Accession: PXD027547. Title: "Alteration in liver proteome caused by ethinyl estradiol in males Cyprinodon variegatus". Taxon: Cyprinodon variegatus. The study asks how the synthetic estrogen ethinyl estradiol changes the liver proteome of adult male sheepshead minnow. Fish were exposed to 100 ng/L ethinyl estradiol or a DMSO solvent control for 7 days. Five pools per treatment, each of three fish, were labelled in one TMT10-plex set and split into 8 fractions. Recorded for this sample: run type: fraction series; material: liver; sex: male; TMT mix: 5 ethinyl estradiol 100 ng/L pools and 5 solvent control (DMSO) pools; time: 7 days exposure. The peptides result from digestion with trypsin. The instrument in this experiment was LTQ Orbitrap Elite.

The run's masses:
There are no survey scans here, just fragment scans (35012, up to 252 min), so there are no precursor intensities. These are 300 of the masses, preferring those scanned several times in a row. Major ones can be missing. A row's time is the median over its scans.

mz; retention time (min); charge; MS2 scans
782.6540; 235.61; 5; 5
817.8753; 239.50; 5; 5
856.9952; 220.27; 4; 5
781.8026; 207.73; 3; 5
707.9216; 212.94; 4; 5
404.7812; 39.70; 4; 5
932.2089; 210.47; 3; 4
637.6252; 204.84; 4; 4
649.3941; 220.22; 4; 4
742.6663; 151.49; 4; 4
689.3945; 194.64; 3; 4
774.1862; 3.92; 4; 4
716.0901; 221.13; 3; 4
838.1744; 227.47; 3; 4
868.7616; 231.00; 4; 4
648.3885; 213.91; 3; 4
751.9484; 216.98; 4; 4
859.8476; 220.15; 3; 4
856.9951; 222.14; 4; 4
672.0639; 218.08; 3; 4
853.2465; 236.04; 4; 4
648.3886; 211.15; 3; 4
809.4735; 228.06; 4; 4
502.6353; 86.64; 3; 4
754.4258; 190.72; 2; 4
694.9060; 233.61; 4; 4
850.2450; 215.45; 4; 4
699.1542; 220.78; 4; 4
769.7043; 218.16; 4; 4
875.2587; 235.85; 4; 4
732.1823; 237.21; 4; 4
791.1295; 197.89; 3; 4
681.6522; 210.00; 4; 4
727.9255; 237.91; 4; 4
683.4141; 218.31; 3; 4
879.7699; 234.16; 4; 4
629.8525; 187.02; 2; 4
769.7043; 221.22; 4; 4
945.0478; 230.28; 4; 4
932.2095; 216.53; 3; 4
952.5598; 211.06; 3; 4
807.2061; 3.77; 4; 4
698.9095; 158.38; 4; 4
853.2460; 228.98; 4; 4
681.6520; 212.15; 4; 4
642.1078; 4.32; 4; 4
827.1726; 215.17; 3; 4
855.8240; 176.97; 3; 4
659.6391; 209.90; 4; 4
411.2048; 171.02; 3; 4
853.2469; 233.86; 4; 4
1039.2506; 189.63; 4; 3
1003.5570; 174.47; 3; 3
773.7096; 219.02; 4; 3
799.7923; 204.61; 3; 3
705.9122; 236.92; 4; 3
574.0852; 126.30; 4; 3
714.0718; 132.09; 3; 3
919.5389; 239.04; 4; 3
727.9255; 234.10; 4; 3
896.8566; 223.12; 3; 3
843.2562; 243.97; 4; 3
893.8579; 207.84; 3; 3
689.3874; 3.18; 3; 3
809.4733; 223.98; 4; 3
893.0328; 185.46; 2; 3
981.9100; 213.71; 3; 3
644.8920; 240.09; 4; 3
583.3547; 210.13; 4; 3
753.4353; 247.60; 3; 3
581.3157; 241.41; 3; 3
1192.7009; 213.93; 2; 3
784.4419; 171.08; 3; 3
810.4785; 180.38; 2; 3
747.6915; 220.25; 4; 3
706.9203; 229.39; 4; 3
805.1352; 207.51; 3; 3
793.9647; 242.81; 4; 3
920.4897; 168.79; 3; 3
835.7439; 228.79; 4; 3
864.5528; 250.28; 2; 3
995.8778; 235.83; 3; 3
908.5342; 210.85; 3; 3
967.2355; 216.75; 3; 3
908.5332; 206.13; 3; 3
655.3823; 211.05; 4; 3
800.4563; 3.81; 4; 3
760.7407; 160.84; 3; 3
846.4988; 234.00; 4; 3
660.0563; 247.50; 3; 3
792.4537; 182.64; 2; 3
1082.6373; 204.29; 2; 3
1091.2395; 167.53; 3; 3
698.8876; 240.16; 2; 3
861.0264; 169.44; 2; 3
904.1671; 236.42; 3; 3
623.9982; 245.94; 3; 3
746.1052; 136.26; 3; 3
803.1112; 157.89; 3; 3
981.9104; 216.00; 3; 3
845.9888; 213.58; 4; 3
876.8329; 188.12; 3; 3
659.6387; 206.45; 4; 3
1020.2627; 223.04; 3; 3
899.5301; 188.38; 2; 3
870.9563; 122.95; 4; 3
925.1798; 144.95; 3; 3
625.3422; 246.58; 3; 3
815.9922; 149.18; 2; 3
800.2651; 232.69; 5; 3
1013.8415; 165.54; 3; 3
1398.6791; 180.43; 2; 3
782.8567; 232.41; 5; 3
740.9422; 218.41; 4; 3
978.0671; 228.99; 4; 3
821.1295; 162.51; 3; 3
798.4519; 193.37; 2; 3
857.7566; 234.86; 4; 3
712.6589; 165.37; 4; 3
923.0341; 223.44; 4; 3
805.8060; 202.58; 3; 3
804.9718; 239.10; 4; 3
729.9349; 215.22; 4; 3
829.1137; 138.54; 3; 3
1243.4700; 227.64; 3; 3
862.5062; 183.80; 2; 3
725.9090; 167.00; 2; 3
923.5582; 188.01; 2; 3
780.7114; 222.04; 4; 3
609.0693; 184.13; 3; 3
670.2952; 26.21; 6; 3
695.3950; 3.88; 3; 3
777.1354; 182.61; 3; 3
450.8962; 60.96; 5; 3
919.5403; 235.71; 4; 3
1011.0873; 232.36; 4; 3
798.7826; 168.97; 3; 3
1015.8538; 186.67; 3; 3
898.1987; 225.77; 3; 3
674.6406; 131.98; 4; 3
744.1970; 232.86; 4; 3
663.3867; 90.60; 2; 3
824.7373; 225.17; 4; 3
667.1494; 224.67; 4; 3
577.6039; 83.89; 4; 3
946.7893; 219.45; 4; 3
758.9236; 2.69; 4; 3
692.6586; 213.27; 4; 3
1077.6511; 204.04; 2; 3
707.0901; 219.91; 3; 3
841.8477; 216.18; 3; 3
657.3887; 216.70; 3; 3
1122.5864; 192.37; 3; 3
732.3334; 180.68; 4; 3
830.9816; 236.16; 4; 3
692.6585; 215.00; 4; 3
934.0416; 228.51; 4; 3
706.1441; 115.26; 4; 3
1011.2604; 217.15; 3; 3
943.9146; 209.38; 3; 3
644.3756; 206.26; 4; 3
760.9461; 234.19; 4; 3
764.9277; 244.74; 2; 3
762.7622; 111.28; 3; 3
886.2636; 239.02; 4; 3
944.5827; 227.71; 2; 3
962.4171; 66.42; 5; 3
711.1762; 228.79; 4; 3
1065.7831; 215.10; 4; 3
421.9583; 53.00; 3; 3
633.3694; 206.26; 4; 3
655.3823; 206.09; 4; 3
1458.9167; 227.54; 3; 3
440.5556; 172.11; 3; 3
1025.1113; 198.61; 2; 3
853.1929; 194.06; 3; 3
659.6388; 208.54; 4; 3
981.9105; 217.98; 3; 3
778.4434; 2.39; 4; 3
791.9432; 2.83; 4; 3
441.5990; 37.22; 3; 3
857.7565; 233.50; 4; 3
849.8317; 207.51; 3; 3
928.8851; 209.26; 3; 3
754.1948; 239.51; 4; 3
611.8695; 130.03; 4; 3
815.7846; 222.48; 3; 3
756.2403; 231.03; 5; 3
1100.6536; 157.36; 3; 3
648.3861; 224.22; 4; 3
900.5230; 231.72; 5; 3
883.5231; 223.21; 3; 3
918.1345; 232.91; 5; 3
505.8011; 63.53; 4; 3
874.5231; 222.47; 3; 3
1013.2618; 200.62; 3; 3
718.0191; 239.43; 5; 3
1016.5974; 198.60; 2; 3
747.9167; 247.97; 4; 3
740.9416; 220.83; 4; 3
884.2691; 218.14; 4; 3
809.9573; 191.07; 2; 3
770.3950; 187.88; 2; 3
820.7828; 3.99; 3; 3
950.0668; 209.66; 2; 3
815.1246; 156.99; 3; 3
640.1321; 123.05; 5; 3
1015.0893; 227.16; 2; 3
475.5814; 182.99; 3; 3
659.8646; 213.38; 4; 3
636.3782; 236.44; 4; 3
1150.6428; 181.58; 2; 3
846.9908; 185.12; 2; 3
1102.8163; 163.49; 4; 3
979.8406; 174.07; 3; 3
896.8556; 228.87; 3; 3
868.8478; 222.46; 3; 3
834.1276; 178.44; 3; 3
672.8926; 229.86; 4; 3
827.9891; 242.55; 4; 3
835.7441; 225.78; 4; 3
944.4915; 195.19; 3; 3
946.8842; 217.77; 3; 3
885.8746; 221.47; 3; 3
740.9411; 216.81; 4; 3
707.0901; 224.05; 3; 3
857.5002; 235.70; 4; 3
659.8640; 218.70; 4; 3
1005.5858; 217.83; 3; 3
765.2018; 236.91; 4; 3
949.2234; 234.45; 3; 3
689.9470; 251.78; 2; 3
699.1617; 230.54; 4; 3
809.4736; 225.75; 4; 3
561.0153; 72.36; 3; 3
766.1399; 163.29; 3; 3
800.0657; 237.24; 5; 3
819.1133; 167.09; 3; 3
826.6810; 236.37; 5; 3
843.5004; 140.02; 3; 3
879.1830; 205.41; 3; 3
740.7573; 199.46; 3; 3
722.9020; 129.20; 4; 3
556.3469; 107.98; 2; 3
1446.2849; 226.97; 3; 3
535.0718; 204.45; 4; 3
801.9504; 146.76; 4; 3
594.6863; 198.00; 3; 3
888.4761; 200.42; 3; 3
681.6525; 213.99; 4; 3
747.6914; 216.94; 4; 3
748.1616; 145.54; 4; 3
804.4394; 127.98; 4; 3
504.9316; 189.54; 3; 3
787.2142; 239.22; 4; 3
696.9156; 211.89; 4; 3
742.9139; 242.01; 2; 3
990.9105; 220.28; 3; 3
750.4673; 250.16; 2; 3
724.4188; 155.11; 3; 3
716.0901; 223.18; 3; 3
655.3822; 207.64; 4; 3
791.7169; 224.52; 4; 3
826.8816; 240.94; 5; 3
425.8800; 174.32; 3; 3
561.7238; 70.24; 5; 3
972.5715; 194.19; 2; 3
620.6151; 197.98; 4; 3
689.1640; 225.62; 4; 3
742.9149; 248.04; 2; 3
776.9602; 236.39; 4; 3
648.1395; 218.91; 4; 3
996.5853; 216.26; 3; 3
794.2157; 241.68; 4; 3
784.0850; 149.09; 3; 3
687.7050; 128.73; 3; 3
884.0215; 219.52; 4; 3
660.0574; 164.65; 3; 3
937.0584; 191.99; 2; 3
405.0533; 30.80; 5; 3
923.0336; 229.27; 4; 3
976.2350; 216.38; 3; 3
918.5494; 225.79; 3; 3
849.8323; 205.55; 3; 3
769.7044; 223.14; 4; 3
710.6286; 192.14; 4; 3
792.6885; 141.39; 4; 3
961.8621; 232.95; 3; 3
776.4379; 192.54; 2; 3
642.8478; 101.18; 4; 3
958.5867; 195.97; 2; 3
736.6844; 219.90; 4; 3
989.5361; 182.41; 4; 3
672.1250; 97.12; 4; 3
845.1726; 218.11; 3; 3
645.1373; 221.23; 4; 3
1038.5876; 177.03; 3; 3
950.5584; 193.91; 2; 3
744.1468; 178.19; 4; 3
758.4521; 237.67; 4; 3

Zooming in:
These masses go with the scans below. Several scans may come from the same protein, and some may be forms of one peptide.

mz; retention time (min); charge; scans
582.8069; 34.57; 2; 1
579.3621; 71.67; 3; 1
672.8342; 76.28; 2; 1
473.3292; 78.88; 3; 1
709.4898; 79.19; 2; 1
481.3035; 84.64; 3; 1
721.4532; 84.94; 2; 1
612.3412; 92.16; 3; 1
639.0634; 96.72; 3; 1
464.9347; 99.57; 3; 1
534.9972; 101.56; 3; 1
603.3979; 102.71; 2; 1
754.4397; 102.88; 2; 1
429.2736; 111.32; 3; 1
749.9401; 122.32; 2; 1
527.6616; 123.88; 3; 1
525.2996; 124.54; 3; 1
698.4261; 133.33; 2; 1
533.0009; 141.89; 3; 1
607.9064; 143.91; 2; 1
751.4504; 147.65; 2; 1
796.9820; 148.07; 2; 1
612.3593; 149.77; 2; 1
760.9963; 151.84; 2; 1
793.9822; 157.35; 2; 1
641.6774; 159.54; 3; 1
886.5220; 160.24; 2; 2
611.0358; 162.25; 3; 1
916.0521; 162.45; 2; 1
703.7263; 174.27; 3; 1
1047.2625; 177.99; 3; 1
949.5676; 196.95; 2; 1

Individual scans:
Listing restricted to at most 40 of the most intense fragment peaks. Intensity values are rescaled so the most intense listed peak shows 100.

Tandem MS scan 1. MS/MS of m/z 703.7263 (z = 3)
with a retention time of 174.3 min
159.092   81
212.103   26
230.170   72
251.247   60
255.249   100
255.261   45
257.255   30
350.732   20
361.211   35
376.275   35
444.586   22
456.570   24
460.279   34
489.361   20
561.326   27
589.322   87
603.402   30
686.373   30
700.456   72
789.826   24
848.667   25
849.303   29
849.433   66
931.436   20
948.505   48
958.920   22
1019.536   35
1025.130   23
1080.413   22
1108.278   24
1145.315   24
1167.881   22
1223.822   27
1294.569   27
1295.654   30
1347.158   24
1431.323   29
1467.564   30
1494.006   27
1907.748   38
Suggested sequence: [TMT6plex]-MVEPYVAWGFPNLK[TMT6plex]
Estimated probability: 99%
Source protein: Ribosomal protein L7-like 1 (A0A3Q2G865)
Marked peaks: immonium W = 159.092, int. PN = 212.103, intact tag = 230.170, y4²⁺ = 350.732, b1 = 361.211, y1 = 376.275, b2 = 460.279, y2 = 489.361, a3 = 561.326, b3 = 589.322, y3 = 603.402, b4 = 686.373, y4 = 700.456, b5 = 849.433, b6 = 948.505, b7 = 1019.536

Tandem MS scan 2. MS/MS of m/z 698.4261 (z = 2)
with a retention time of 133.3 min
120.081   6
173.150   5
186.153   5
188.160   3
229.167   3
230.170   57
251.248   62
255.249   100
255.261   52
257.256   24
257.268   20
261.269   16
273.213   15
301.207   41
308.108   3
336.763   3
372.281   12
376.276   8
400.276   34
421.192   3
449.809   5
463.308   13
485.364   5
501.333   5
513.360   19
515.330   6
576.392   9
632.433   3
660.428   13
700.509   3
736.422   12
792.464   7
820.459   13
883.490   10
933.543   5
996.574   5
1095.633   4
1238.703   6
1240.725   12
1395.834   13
Suggested sequence: [TMT6plex]-AVLFC[Carbamidomethyl]LSK[TMT6plex]
Estimated probability: 99%
Source protein: a variant or close relative of Cofilin 2 (muscle) (A0A3Q2CLJ7)
Marked peaks: immonium F = 120.081, intact tag = 230.170, a1 = 273.213, b1 = 301.207, a2 = 372.281, y1 = 376.276, b2 = 400.276, int. LFC[Carbamidomethyl] = 421.192, y2 = 463.308, a3 = 485.364, b3 = 513.360, y3 = 576.392, a4 = 632.433, b4 = 660.428, y4 = 736.422, a5 = 792.464, b5 = 820.459, y5 = 883.490, b6 = 933.543, y6 = 996.574, y7 = 1095.633, prec = 1395.834

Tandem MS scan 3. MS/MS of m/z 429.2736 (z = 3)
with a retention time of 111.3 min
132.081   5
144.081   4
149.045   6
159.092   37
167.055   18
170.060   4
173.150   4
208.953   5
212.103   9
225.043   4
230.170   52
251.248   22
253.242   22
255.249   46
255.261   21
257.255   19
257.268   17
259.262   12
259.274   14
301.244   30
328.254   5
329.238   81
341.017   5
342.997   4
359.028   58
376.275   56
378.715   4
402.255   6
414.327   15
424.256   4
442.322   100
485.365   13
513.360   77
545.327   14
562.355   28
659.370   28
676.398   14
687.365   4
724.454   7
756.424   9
Suggested sequence: [TMT6plex]-VLAPNWK[TMT6plex]
Estimated probability: 99%
Source protein: Small ribosomal subunit protein uS15 (A0A3Q2D2B5)
Marked peaks: immonium W = 159.092, int. PN = 212.103, intact tag = 230.170, a1 = 301.244, b1 = 329.238, y1 = 376.275, y4-NH3²⁺ = 378.715, a2 = 414.327, b2 = 442.322, a3 = 485.365, b3 = 513.360, y2-NH3 = 545.327, y2 = 562.355, y3-NH3 = 659.370, y3 = 676.398, b5 = 724.454, y4-NH3 = 756.424

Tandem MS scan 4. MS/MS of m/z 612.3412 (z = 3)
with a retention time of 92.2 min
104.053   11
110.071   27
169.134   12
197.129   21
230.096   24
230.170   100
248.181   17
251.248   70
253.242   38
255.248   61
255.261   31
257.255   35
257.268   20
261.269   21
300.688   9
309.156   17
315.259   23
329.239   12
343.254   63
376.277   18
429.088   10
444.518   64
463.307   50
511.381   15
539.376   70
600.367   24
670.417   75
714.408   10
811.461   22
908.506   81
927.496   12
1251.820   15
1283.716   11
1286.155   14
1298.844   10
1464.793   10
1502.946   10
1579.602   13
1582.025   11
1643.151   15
Suggested sequence: [TMT6plex]-LPVMPC[Carbamidomethyl]PPNHSK[TMT6plex]
Estimated probability: 99%
Source protein: N-acetylneuraminate lyase (A0A3Q2EBP0)
Marked peaks: immonium M = 104.053, immonium H = 110.071, int. PV-CO = 169.134, int. PV = 197.129, intact tag = 230.170, y3²⁺ = 300.688, int. PPN = 309.156, a1 = 315.259, b1 = 343.254, y1 = 376.277, y2 = 463.307, a3 = 511.381, b3 = 539.376, y3 = 600.367, b4 = 670.417, y4 = 714.408, y5 = 811.461, y6 = 908.506, b6 = 927.496

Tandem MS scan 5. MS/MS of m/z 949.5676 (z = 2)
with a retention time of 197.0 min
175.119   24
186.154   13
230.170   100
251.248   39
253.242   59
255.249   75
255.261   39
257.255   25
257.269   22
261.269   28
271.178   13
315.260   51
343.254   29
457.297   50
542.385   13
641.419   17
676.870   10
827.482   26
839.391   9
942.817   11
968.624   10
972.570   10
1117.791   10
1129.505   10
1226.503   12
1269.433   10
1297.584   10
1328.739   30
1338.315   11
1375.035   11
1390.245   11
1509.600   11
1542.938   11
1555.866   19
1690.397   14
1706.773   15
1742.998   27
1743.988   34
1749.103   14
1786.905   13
Suggested sequence: [TMT6plex]-INIAGEVTSVLQGVIR
Estimated probability: 90%
Source protein: Phenazine biosynthesis like protein domain containing (A0A3Q2CSM0)
Marked peaks: y1 = 175.119, intact tag = 230.170, y2-NH3 = 271.178, a1 = 315.260, b1 = 343.254, b2 = 457.297, a3 = 542.385, b4 = 641.419, b6 = 827.482

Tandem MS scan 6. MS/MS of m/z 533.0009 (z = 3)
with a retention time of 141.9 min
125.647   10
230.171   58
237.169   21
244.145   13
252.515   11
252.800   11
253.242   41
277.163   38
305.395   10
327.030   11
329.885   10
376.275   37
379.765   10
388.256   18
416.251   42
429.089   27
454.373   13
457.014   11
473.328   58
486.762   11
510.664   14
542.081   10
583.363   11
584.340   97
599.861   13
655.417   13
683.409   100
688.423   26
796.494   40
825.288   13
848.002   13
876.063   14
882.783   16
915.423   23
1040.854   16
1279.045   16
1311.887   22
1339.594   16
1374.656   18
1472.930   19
Suggested sequence: [TMT6plex]-WPAVLITNPK[TMT6plex]
Estimated probability: 99%
Source protein: Transmembrane protein 62 (A0A3Q2FRG6)
Marked peaks: intact tag = 230.171, y2²⁺ = 237.169, y1 = 376.275, a1 = 388.256, b1 = 416.251, y2 = 473.328, b3 = 584.340, a4 = 655.417, b4 = 683.409, y4 = 688.423, b5 = 796.494

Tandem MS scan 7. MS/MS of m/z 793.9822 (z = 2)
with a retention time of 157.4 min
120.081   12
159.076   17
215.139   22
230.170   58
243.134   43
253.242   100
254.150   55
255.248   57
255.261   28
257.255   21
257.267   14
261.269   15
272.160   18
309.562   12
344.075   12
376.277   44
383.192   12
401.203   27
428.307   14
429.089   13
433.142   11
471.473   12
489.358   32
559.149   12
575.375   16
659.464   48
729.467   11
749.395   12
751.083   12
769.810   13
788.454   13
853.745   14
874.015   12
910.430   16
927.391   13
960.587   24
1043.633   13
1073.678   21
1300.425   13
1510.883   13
Suggested sequence: GTIEILSDVGLIK[TMT6plex]
Estimated probability: 99%
Source protein: 60S acidic ribosomal protein P0 (A0A3Q2G9M8)
Marked peaks: b2 = 159.076, intact tag = 230.170, b3-H2O = 254.150, b3 = 272.160, y1 = 376.277, b4-H2O = 383.192, b4 = 401.203, y2 = 489.358, y4 = 659.464, y7 = 960.587, y8 = 1073.678

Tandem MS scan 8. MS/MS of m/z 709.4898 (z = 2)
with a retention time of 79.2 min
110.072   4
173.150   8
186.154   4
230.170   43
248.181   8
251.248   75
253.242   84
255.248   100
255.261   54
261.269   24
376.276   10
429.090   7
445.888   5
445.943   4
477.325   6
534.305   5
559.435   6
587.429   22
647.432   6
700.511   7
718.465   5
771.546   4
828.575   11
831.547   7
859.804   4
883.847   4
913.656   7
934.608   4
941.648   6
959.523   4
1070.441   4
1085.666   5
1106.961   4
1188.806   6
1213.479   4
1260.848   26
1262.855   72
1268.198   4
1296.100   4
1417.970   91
Suggested sequence: [TMT6plex]-K[TMT6plex]LALSAK[TMT6plex]
Estimated probability: 80%
Lower-ranked matches: [TMT6plex]-K[TMT6plex]LLSAAK[TMT6plex] (10%)
More than one peptide fits the precursor and some of the fragments.
Source protein: ubiquitinyl hydrolase 1 (A0A3Q2CVF4), if the peptide is right
Marked peaks (best match): intact tag = 230.170, y1 = 376.276, b5-H2O²⁺ = 477.325, a1 = 559.435, b1 = 587.429, y4 = 647.432, b2 = 700.511, y5 = 718.465, b3 = 771.546, y6 = 831.547, prec = 1417.970

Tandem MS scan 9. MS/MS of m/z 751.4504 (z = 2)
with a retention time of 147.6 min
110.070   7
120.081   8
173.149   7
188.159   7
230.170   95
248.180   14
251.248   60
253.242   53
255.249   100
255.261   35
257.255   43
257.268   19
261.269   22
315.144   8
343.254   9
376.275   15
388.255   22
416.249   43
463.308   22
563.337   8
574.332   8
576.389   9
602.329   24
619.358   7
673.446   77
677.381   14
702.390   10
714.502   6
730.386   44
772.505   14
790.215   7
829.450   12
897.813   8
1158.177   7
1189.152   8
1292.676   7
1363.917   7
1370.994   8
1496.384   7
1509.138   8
Suggested sequence: [TMT6plex]-WWQVPLSK[TMT6plex]
Estimated probability: 99%
Source protein: Large ribosomal subunit protein bL9m (A0A3Q2E4V0)
Marked peaks: intact tag = 230.170, y1 = 376.275, a1 = 388.255, b1 = 416.249, y2 = 463.308, a2 = 574.332, y3 = 576.389, b2 = 602.329, y4 = 673.446, a3 = 702.390, b3 = 730.386, y5 = 772.505, b4 = 829.450

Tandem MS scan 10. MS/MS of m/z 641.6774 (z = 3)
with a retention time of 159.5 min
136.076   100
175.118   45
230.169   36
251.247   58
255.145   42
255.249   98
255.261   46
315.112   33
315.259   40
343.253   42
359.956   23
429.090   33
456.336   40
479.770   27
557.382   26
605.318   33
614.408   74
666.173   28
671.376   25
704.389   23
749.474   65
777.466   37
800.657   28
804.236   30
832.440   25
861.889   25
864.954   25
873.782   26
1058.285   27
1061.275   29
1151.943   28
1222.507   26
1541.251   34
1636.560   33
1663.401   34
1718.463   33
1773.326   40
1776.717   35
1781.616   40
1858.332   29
Suggested sequence: [TMT6plex]-LLTGYPGC[Carbamidomethyl]QVWFPR
Estimated probability: 99%
Source protein: Arylsulfatase B (A0A3Q2CYZ2)
Marked peaks: immonium Y = 136.076, y1 = 175.118, intact tag = 230.169, y2-NH3 = 255.145, int. PGC[Carbamidomethyl] = 315.112, a1 = 315.259, b1 = 343.253, b2 = 456.336, b3 = 557.382, y4 = 605.318, b4 = 614.408, y5 = 704.389, a5 = 749.474, b5 = 777.466, y6 = 832.440

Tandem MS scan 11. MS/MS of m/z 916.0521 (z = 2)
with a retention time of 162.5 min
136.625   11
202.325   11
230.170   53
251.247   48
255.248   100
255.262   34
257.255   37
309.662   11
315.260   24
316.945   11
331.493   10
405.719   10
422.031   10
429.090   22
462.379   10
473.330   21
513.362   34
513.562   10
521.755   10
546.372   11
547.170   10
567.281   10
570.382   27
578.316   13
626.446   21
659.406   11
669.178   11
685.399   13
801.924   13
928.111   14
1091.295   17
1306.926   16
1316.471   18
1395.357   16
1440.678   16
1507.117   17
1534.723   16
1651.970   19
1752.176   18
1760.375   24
Suggested sequence: [TMT6plex]-IGLIQFC[Carbamidomethyl]LSPPK[TMT6plex]
Estimated probability: 90%
Source protein: T-complex protein 1 subunit delta (A0A3Q2D650)
Marked peaks: intact tag = 230.170, a1 = 315.260, y2 = 473.330, b3 = 513.362, y3 = 570.382, b4 = 626.446

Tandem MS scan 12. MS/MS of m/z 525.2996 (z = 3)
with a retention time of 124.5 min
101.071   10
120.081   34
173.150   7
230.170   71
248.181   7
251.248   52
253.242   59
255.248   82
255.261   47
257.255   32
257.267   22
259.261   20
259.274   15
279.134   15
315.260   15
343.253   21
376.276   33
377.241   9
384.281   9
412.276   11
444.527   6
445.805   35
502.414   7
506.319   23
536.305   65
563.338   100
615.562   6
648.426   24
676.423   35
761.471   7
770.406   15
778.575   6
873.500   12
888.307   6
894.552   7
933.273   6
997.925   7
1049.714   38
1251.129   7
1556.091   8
Suggested sequence: [TMT6plex]-LYGIQSFC[Carbamidomethyl]K[TMT6plex]
Estimated probability: 99%
Source protein: GrpE protein homolog (A0A3Q2D0Z2)
Marked peaks: immonium Q = 101.071, immonium F = 120.081, intact tag = 230.170, a1 = 315.260, b1 = 343.253, y1 = 376.276, b2 = 506.319, y2 = 536.305, b3 = 563.338, a4 = 648.426, b4 = 676.423, y4 = 770.406, b6-H2O = 873.500

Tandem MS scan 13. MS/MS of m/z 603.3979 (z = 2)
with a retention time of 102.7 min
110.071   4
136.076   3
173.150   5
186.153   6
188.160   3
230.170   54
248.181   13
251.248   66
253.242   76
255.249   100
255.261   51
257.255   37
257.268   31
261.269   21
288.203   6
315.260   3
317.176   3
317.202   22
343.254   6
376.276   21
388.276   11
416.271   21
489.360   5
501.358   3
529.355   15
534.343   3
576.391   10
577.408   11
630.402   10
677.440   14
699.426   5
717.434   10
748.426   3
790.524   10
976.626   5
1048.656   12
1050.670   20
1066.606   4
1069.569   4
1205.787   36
Suggested sequence: [TMT6plex]-SVLTSLK[TMT6plex]
Estimated probability: 98%
Source protein: Phenazine biosynthesis like protein domain containing (A0A3Q2CSM0)
Marked peaks: intact tag = 230.170, b1 = 317.202, y1 = 376.276, a2 = 388.276, b2 = 416.271, y2 = 489.360, a3 = 501.358, b3 = 529.355, y3 = 576.391, b4 = 630.402, y4 = 677.440, b5-H2O = 699.426, b5 = 717.434, y5 = 790.524, prec = 1205.787

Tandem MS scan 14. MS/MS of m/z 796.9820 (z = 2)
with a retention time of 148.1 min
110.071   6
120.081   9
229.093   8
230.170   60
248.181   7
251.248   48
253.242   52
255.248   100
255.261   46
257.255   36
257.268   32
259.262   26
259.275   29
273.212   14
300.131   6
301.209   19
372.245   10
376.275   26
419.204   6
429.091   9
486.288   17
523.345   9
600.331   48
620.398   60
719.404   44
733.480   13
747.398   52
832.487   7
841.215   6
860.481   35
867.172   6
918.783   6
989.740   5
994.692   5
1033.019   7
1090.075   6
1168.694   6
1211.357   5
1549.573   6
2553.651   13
Suggested sequence: [TMT6plex]-AANNFLLPFK[TMT6plex]
Estimated probability: 99%
Source protein: Ribosomal protein L7-like 1 (A0A3Q2G865)
Marked peaks: immonium F = 120.081, intact tag = 230.170, a1 = 273.212, int. ANN = 300.131, b1 = 301.209, b2 = 372.245, y1 = 376.275, b3 = 486.288, y2 = 523.345, b4 = 600.331, y3 = 620.398, a5 = 719.404, y4 = 733.480, b5 = 747.398, a6 = 832.487, b6 = 860.481

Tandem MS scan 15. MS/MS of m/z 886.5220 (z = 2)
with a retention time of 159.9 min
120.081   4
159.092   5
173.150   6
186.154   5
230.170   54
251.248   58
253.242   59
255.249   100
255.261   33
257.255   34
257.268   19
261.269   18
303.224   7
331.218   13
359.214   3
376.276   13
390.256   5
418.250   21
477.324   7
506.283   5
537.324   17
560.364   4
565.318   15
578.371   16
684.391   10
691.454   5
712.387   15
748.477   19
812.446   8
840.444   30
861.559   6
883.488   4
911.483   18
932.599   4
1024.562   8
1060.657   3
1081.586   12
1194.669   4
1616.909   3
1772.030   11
Suggested sequence: [TMT6plex]-TSFFQALGITTK[TMT6plex]
Estimated probability: 99%
Source protein: 60S acidic ribosomal protein P0 (A0A3Q2G9M8)
Marked peaks: immonium F = 120.081, intact tag = 230.170, a1 = 303.224, b1 = 331.218, y1 = 376.276, a2 = 390.256, b2 = 418.250, y2 = 477.324, a3 = 537.324, y3-H2O = 560.364, b3 = 565.318, y3 = 578.371, a4 = 684.391, y4 = 691.454, b4 = 712.387, y5 = 748.477, a5 = 812.446, b5 = 840.444, y6 = 861.559, a6 = 883.488, b6 = 911.483, y7 = 932.599, b7 = 1024.562, y8 = 1060.657, b8 = 1081.586, b9 = 1194.669, prec = 1772.030

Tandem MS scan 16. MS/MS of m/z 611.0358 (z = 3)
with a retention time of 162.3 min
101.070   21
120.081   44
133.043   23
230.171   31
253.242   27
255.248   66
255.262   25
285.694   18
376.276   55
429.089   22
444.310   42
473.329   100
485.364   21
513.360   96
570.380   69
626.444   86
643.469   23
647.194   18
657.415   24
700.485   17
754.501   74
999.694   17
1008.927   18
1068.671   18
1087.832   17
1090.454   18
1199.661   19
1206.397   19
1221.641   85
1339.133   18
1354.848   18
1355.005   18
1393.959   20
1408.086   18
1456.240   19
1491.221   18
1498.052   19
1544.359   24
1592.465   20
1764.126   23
Same neutral mass as scan 11, at another charge and at about the same time. The peaks in common include scan 11's b3, b4, y2 and y3.
Suggested sequence: [TMT6plex]-IGLIQFC[Carbamidomethyl]LSPPK[TMT6plex]
Estimated probability: 99%
Source protein: T-complex protein 1 subunit delta (A0A3Q2D650)
Marked peaks: immonium Q = 101.070, immonium F = 120.081, immonium C(cam) = 133.043, intact tag = 230.171, y3²⁺ = 285.694, y1 = 376.276, y2 = 473.329, a3 = 485.364, b3 = 513.360, y3 = 570.380, b4 = 626.444, y4 = 657.415, b5 = 754.501

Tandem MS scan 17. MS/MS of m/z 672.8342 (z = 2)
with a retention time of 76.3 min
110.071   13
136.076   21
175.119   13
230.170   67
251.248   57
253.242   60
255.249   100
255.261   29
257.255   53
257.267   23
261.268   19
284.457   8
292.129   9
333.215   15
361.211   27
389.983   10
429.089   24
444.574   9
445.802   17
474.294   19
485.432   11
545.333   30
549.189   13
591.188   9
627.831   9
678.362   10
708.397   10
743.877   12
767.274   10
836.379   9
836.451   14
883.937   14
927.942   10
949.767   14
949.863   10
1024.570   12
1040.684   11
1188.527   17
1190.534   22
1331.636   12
Suggested sequence: [TMT6plex]-MLAYQC[Carbamidomethyl]SSR
Estimated probability: 99%
Source protein: Phenazine biosynthesis like protein domain containing (A0A3Q2CSM0)
Marked peaks: immonium Y = 136.076, y1 = 175.119, intact tag = 230.170, a1 = 333.215, b1 = 361.211, b2 = 474.294, b3 = 545.333, b4 = 708.397, b5 = 836.451

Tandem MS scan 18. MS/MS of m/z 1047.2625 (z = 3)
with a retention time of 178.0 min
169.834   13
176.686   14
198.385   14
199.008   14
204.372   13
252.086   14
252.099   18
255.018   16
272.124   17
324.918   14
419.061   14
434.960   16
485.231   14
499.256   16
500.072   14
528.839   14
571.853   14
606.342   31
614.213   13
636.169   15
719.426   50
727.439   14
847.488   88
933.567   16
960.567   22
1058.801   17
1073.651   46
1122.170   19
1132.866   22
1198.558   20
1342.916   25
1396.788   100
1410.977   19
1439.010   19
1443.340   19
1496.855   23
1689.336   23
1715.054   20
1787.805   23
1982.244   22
Suggested sequence: [TMT6plex]-TFQLQLLSPSSNVVPALNQGTVTQVIR
Estimated probability: 60%
Source protein: AP-1 complex subunit gamma (A0A3Q2DUH2), if the peptide is right
Marked peaks: int. SPS = 272.124, int. PSSNV = 485.231, b3 = 606.342, b4 = 719.426, b5 = 847.488, b6 = 960.567, b7 = 1073.651, y13 = 1396.788

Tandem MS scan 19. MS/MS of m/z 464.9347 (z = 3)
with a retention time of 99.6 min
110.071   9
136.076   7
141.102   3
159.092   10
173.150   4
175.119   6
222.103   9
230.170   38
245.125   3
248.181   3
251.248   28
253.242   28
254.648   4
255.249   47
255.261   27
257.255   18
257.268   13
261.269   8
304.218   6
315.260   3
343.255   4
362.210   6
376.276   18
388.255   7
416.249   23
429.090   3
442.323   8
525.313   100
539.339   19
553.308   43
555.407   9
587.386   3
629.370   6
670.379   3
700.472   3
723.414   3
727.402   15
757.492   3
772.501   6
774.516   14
Suggested sequence: [TMT6plex]-WHLGMYK[TMT6plex]
Estimated probability: 99%
Source protein: Arylsulfatase B (A0A3Q2CYZ2)
Marked peaks: immonium H = 110.071, immonium Y = 136.076, immonium W = 159.092, intact tag = 230.170, b4²⁺ = 362.210, y1 = 376.276, a1 = 388.255, b1 = 416.249, a2 = 525.313, y2 = 539.339, b2 = 553.308, y3 = 670.379, b4 = 723.414, y4 = 727.402

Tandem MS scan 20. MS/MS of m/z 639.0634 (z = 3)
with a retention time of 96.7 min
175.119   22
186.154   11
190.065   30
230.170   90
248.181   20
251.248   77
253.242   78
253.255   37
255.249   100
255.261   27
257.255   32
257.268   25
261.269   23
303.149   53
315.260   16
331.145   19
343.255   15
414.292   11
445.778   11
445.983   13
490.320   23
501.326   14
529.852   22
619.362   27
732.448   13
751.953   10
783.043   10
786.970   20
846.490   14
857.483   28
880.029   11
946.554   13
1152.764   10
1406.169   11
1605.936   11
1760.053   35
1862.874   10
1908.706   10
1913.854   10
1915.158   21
Suggested sequence: [TMT6plex]-IASISK[TMT6plex]PLTSAAAAR
Estimated probability: 90%
Source protein: Lactamase, beta (A0A3Q2D5U5)
Marked peaks: y1 = 175.119, intact tag = 230.170, a1 = 315.260, b1 = 343.255, b2 = 414.292, b3 = 501.326, b6²⁺ = 529.852, y14²⁺ = 786.970, y9 = 857.483

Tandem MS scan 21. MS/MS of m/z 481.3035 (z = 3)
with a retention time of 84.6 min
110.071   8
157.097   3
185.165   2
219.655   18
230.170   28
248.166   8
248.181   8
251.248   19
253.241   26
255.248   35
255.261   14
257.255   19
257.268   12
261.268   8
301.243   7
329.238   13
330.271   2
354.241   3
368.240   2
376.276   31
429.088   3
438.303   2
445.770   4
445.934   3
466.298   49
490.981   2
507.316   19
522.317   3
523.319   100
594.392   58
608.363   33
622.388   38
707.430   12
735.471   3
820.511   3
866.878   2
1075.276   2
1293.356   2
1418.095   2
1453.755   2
Suggested sequence: [TMT6plex]-VHGVIVTMK[TMT6plex]
Estimated probability: 99%
Source protein: Phenazine biosynthesis like protein domain containing (A0A3Q2CSM0)
Marked peaks: immonium H = 110.071, int. GV = 157.097, intact tag = 230.170, a1 = 301.243, b1 = 329.238, b5²⁺ = 368.240, y1 = 376.276, a2 = 438.303, b2 = 466.298, y2 = 507.316, b3 = 523.319, a4 = 594.392, y3 = 608.363, b4 = 622.388, y4 = 707.430, b5 = 735.471, y5 = 820.511

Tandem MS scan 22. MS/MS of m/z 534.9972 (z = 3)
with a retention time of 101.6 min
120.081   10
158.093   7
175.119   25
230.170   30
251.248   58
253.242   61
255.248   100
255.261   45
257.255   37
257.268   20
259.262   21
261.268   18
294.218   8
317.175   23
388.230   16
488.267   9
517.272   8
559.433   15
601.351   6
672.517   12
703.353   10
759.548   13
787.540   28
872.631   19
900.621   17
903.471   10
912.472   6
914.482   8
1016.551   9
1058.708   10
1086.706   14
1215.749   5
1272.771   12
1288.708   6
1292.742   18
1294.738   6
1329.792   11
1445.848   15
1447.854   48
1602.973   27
Suggested sequence: [TMT6plex]-K[TMT6plex]LSLWEGGVR
Estimated probability: 99%
Source protein: Arylsulfatase B (A0A3Q2CYZ2)
Marked peaks: y1-NH3 = 158.093, y1 = 175.119, intact tag = 230.170, b1²⁺ = 294.218, y4 = 388.230, y5 = 517.272, a1 = 559.433, a2 = 672.517, y6 = 703.353, a3 = 759.548, b3 = 787.540, a4 = 872.631, b4 = 900.621, y8 = 903.471, y9 = 1016.551, a5 = 1058.708, b5 = 1086.706, b6 = 1215.749, b7 = 1272.771, b8 = 1329.792, prec = 1602.973

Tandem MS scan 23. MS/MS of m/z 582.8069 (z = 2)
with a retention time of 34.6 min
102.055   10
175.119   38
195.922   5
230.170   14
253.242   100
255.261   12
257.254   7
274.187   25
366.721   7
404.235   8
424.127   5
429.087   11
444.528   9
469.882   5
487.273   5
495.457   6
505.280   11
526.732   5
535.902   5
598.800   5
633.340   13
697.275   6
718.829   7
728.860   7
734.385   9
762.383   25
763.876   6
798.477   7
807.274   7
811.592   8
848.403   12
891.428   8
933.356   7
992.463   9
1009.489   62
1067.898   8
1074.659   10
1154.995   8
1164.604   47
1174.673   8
Suggested sequence: [TMT6plex]-SSTQEEVR
Estimated probability: 99%
Source protein: Cofilin 2 (muscle) (A0A3Q2CLJ7)
Marked peaks: immonium E = 102.055, y1 = 175.119, intact tag = 230.170, y2 = 274.187, b2 = 404.235, b3-H2O = 487.273, b3 = 505.280, b4 = 633.340, a5 = 734.385, b5 = 762.383, y7 = 848.403, b6 = 891.428, prec = 1164.604

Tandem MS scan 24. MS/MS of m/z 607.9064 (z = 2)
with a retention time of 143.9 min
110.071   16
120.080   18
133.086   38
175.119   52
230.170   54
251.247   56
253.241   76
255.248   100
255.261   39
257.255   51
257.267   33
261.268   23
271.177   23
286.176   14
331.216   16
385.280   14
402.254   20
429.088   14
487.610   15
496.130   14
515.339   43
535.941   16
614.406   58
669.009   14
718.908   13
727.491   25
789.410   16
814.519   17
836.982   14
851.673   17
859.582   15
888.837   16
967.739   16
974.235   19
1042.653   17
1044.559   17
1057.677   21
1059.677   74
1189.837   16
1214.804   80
Suggested sequence: [TMT6plex]-TAIVLSLIR
Estimated probability: 95%
Source protein: Cadherin-1 (A0A3Q2CGG9)
Marked peaks: y1 = 175.119, intact tag = 230.170, y2-NH3 = 271.177, b1 = 331.216, b2 = 402.254, b3 = 515.339, b4 = 614.406, b5 = 727.491, b6 = 814.519, prec = 1214.804

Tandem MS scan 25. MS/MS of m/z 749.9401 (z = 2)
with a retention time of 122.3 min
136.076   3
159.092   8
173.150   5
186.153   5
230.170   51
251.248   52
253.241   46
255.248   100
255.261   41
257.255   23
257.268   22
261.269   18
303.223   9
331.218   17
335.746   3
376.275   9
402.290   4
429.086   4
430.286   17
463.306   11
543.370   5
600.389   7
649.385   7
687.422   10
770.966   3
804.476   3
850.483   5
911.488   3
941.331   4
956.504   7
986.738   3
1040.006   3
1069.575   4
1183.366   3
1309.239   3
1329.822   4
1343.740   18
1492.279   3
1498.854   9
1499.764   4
Suggested sequence: [TMT6plex]-TVLGSYWSK[TMT6plex]
Estimated probability: 99%
Source protein: Phenazine biosynthesis like protein domain containing (A0A3Q2CSM0)
Marked peaks: immonium Y = 136.076, immonium W = 159.092, intact tag = 230.170, a1 = 303.223, b1 = 331.218, y1 = 376.275, a2 = 402.290, b2 = 430.286, y2 = 463.306, b3 = 543.370, b4 = 600.389, y3 = 649.385, b5 = 687.422, b6 = 850.483, y6 = 956.504, y7 = 1069.575, prec = 1498.854

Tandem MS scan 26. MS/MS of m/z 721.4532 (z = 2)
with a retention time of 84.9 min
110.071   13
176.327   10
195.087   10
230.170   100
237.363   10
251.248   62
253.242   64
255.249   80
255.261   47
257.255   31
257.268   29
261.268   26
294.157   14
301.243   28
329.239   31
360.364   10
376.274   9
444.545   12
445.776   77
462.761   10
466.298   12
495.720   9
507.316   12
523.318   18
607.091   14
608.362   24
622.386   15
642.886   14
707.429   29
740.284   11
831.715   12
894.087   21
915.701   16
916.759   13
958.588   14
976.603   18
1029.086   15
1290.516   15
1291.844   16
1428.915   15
Same neutral mass as scan 21, in a different charge state and at about the same time. Recurring here: that scan's b1, b2, b3, b4, y1, y2, y3 and y4.
Suggested sequence: [TMT6plex]-VHGVIVTMK[TMT6plex]
Estimated probability: 99%
Source protein: Phenazine biosynthesis like protein domain containing (A0A3Q2CSM0)
Marked peaks: immonium H = 110.071, intact tag = 230.170, int. HGV = 294.157, a1 = 301.243, b1 = 329.239, y1 = 376.274, b2 = 466.298, y2 = 507.316, b3 = 523.318, y3 = 608.362, b4 = 622.386, y4 = 707.429, y7-H2O = 958.588, y7 = 976.603

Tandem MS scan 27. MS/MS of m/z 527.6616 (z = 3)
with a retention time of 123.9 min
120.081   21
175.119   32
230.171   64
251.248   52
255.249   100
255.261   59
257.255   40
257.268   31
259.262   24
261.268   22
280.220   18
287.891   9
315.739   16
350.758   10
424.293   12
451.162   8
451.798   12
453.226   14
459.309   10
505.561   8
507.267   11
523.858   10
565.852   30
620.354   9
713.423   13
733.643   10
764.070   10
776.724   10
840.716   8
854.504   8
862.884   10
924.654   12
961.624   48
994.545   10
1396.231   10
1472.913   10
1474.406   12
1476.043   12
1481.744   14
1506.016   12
Suggested sequence: [TMT6plex]-K[TMT6plex]LFNLFGQR
Estimated probability: 99%
Source protein: Cholesterol 24-hydroxylase (A0A3Q2E3A8)
Marked peaks: immonium F = 120.081, y1 = 175.119, intact tag = 230.171, b2²⁺ = 350.758, b3²⁺ = 424.293, y4 = 507.267, y5 = 620.354, b4 = 961.624, y8 = 994.545

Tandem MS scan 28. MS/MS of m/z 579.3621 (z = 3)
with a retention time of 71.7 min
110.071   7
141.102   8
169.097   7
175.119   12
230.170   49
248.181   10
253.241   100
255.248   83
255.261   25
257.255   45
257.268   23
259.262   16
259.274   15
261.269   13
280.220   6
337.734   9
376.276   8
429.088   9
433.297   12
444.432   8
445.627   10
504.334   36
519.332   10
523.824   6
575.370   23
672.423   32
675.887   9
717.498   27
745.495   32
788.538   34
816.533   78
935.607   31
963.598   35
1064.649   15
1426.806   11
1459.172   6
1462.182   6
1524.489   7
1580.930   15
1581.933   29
Suggested sequence: [TMT6plex]-K[TMT6plex]SAAFTPAAGK[TMT6plex]
Estimated probability: 99%
Source protein: Beta-2-microglobulin-like (A0A3Q2CFM1)
Marked peaks: intact tag = 230.170, b2²⁺ = 337.734, y1 = 376.276, y2 = 433.297, y3 = 504.334, b6-H2O²⁺ = 523.824, y4 = 575.370, y5 = 672.423, a3 = 717.498, b3 = 745.495, a4 = 788.538, b4 = 816.533, a5 = 935.607, b5 = 963.598, b6 = 1064.649

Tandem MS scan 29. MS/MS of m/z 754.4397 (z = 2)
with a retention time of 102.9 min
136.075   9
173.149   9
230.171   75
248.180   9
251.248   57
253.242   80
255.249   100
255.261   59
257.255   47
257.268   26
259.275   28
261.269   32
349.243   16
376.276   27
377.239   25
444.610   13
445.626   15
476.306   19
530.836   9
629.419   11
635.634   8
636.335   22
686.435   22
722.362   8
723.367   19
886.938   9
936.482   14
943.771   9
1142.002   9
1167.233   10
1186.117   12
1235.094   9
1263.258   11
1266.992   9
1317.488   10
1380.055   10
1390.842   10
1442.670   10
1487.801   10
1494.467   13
Suggested sequence: [TMT6plex]-FVC[Carbamidomethyl]SVGGPVK[TMT6plex]
Estimated probability: 99%
Source protein: Ketimine reductase mu-crystallin (A0A3Q2G1J1)
Marked peaks: intact tag = 230.171, a1 = 349.243, y1 = 376.276, b1 = 377.239, b2 = 476.306, y4 = 629.419, b3 = 636.335, y5 = 686.435, b4 = 723.367, b7 = 936.482

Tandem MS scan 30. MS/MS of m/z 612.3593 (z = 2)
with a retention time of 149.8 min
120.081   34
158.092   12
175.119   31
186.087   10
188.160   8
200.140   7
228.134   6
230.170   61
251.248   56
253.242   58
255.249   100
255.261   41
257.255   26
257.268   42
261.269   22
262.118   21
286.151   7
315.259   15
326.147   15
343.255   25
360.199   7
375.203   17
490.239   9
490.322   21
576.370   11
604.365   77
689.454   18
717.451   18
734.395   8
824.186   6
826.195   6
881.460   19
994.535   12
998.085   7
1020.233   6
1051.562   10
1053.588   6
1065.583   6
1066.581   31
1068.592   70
Suggested sequence: [TMT6plex]-LFNLFGQR
Estimated probability: 99%
Source protein: Cholesterol 24-hydroxylase (A0A3Q2E3A8)
Marked peaks: immonium F = 120.081, y1-NH3 = 158.092, y1 = 175.119, intact tag = 230.170, y2-NH3 = 286.151, a1 = 315.259, b1 = 343.255, y3 = 360.199, int. FNL = 375.203, y4-NH3 = 490.239, b2 = 490.322, a3 = 576.370, b3 = 604.365, a4 = 689.454, b4 = 717.451, y6 = 734.395, y7 = 881.460

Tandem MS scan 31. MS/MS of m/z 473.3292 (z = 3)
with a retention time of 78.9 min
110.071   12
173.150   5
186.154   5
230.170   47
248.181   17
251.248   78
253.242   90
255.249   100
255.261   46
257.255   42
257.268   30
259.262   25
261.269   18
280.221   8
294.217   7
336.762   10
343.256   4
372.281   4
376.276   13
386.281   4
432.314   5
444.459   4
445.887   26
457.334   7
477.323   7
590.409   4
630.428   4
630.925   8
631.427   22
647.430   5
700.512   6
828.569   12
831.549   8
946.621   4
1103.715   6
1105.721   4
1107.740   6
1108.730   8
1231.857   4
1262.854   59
Suggested sequence: [TMT6plex]-K[TMT6plex]LALSAK[TMT6plex]
Estimated probability: 55%
Lower-ranked matches: [TMT6plex]-K[TMT6plex]LLSAAK[TMT6plex] (25%); [TMT6plex]-LK[TMT6plex]AIASK[TMT6plex] (5%)
More than one peptide fits the precursor and some of the fragments.
Source protein: ubiquitinyl hydrolase 1 (A0A3Q2CVF4), if the peptide is right
Marked peaks (best match): intact tag = 230.170, b1²⁺ = 294.217, y1 = 376.276, b3²⁺ = 386.281, y4 = 647.430, b2 = 700.512, y6 = 831.549

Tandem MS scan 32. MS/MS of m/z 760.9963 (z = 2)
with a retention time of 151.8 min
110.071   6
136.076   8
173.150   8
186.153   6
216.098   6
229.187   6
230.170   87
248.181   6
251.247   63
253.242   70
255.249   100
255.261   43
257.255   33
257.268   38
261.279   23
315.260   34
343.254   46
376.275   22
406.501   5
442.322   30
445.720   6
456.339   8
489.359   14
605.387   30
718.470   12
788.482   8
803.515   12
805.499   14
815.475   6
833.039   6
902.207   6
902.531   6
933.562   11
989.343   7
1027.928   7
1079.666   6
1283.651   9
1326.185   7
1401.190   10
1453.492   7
Suggested sequence: [TMT6plex]-LVYLSQVLK[TMT6plex]
Estimated probability: 99%
Source protein: Cholesterol 24-hydroxylase (A0A3Q2E3A8)
Marked peaks: immonium Y = 136.076, intact tag = 230.170, a1 = 315.260, b1 = 343.254, y1 = 376.275, b2 = 442.322, y2 = 489.359, b3 = 605.387, b4 = 718.470, y5 = 803.515, b5 = 805.499, b6 = 933.562, y7 = 1079.666

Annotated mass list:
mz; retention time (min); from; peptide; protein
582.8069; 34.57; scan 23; [TMT6plex]-SSTQEEVR; Cofilin 2 (muscle) (A0A3Q2CLJ7)
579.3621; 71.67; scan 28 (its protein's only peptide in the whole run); [TMT6plex]-K[TMT6plex]SAAFTPAAGK[TMT6plex]; Beta-2-microglobulin-like (A0A3Q2CFM1) (rests on one peptide)
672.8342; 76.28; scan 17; [TMT6plex]-MLAYQC[Carbamidomethyl]SSR; Phenazine biosynthesis like protein domain containing (A0A3Q2CSM0)
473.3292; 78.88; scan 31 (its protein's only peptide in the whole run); [TMT6plex]-K[TMT6plex]LALSAK[TMT6plex] (uncertain); ubiquitinyl hydrolase 1 (A0A3Q2CVF4), if the peptide is right (rests on one peptide)
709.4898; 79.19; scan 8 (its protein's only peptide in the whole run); [TMT6plex]-K[TMT6plex]LALSAK[TMT6plex] (uncertain); ubiquitinyl hydrolase 1 (A0A3Q2CVF4), if the peptide is right (rests on one peptide)
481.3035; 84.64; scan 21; [TMT6plex]-VHGVIVTMK[TMT6plex]; Phenazine biosynthesis like protein domain containing (A0A3Q2CSM0)
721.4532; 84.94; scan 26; [TMT6plex]-VHGVIVTMK[TMT6plex]; Phenazine biosynthesis like protein domain containing (A0A3Q2CSM0)
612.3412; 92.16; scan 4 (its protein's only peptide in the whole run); [TMT6plex]-LPVMPC[Carbamidomethyl]PPNHSK[TMT6plex]; N-acetylneuraminate lyase (A0A3Q2EBP0) (rests on one peptide)
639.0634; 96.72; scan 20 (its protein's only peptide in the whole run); [TMT6plex]-IASISK[TMT6plex]PLTSAAAAR; Lactamase, beta (A0A3Q2D5U5) (rests on one peptide)
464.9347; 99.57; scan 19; [TMT6plex]-WHLGMYK[TMT6plex]; Arylsulfatase B (A0A3Q2CYZ2)
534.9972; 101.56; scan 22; [TMT6plex]-K[TMT6plex]LSLWEGGVR; Arylsulfatase B (A0A3Q2CYZ2)
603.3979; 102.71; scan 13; [TMT6plex]-SVLTSLK[TMT6plex]; Phenazine biosynthesis like protein domain containing (A0A3Q2CSM0)
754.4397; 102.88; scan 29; [TMT6plex]-FVC[Carbamidomethyl]SVGGPVK[TMT6plex]; Ketimine reductase mu-crystallin (A0A3Q2G1J1)
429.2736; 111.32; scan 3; [TMT6plex]-VLAPNWK[TMT6plex]; Small ribosomal subunit protein uS15 (A0A3Q2D2B5)
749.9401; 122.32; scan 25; [TMT6plex]-TVLGSYWSK[TMT6plex]; Phenazine biosynthesis like protein domain containing (A0A3Q2CSM0)
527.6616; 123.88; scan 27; [TMT6plex]-K[TMT6plex]LFNLFGQR; Cholesterol 24-hydroxylase (A0A3Q2E3A8)
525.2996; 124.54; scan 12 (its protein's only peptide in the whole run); [TMT6plex]-LYGIQSFC[Carbamidomethyl]K[TMT6plex]; GrpE protein homolog (A0A3Q2D0Z2) (rests on one peptide)
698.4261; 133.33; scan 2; [TMT6plex]-AVLFC[Carbamidomethyl]LSK[TMT6plex]; a variant or close relative of Cofilin 2 (muscle) (A0A3Q2CLJ7)
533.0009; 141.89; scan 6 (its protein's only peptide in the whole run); [TMT6plex]-WPAVLITNPK[TMT6plex]; Transmembrane protein 62 (A0A3Q2FRG6) (rests on one peptide)
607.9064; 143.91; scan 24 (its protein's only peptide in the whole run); [TMT6plex]-TAIVLSLIR; Cadherin-1 (A0A3Q2CGG9) (rests on one peptide)
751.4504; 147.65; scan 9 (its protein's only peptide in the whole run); [TMT6plex]-WWQVPLSK[TMT6plex]; Large ribosomal subunit protein bL9m (A0A3Q2E4V0) (rests on one peptide)
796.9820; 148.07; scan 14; [TMT6plex]-AANNFLLPFK[TMT6plex]; Ribosomal protein L7-like 1 (A0A3Q2G865)
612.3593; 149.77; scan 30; [TMT6plex]-LFNLFGQR; Cholesterol 24-hydroxylase (A0A3Q2E3A8)
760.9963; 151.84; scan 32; [TMT6plex]-LVYLSQVLK[TMT6plex]; Cholesterol 24-hydroxylase (A0A3Q2E3A8)
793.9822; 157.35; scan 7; GTIEILSDVGLIK[TMT6plex]; 60S acidic ribosomal protein P0 (A0A3Q2G9M8)
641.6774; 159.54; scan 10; [TMT6plex]-LLTGYPGC[Carbamidomethyl]QVWFPR; Arylsulfatase B (A0A3Q2CYZ2)
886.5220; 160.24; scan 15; [TMT6plex]-TSFFQALGITTK[TMT6plex]; 60S acidic ribosomal protein P0 (A0A3Q2G9M8)
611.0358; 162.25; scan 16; [TMT6plex]-IGLIQFC[Carbamidomethyl]LSPPK[TMT6plex]; T-complex protein 1 subunit delta (A0A3Q2D650)
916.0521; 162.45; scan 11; [TMT6plex]-IGLIQFC[Carbamidomethyl]LSPPK[TMT6plex]; T-complex protein 1 subunit delta (A0A3Q2D650)
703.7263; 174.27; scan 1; [TMT6plex]-MVEPYVAWGFPNLK[TMT6plex]; Ribosomal protein L7-like 1 (A0A3Q2G865)
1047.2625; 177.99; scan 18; [TMT6plex]-TFQLQLLSPSSNVVPALNQGTVTQVIR (uncertain); AP-1 complex subunit gamma (A0A3Q2DUH2), if the peptide is right
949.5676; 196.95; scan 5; [TMT6plex]-INIAGEVTSVLQGVIR; Phenazine biosynthesis like protein domain containing (A0A3Q2CSM0)

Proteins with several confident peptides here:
- Scans 1 and 14: 2 peptides of Ribosomal protein L7-like 1 (A0A3Q2G865). These scans cover residues 134-147 and 202-211 of its 247 residues.
- Scans 2 and 23: 2 peptides of Cofilin 2 (muscle) (A0A3Q2CLJ7) or of its close relatives.
- Scans 5, 13, 17, 21, 25 and 26: 5 peptides of Phenazine biosynthesis like protein domain containing (A0A3Q2CSM0). These scans cover residues 172-178, 193-201, 234-242, 249-257 and 271-286 of its 287 residues.
- Scans 7 and 15: 2 peptides of 60S acidic ribosomal protein P0 (A0A3Q2G9M8). These scans cover residues 135-146 and 150-162 of its 314 residues.
- Scans 10, 19 and 22: 3 peptides of Arylsulfatase B (A0A3Q2CYZ2). These scans cover residues 133-139, 305-314 and 430-443 of its 523 residues.
- Scans 27, 30 and 32: 3 peptides of Cholesterol 24-hydroxylase (A0A3Q2E3A8). These scans cover residues 120-128 and 364-372 of its 507 residues.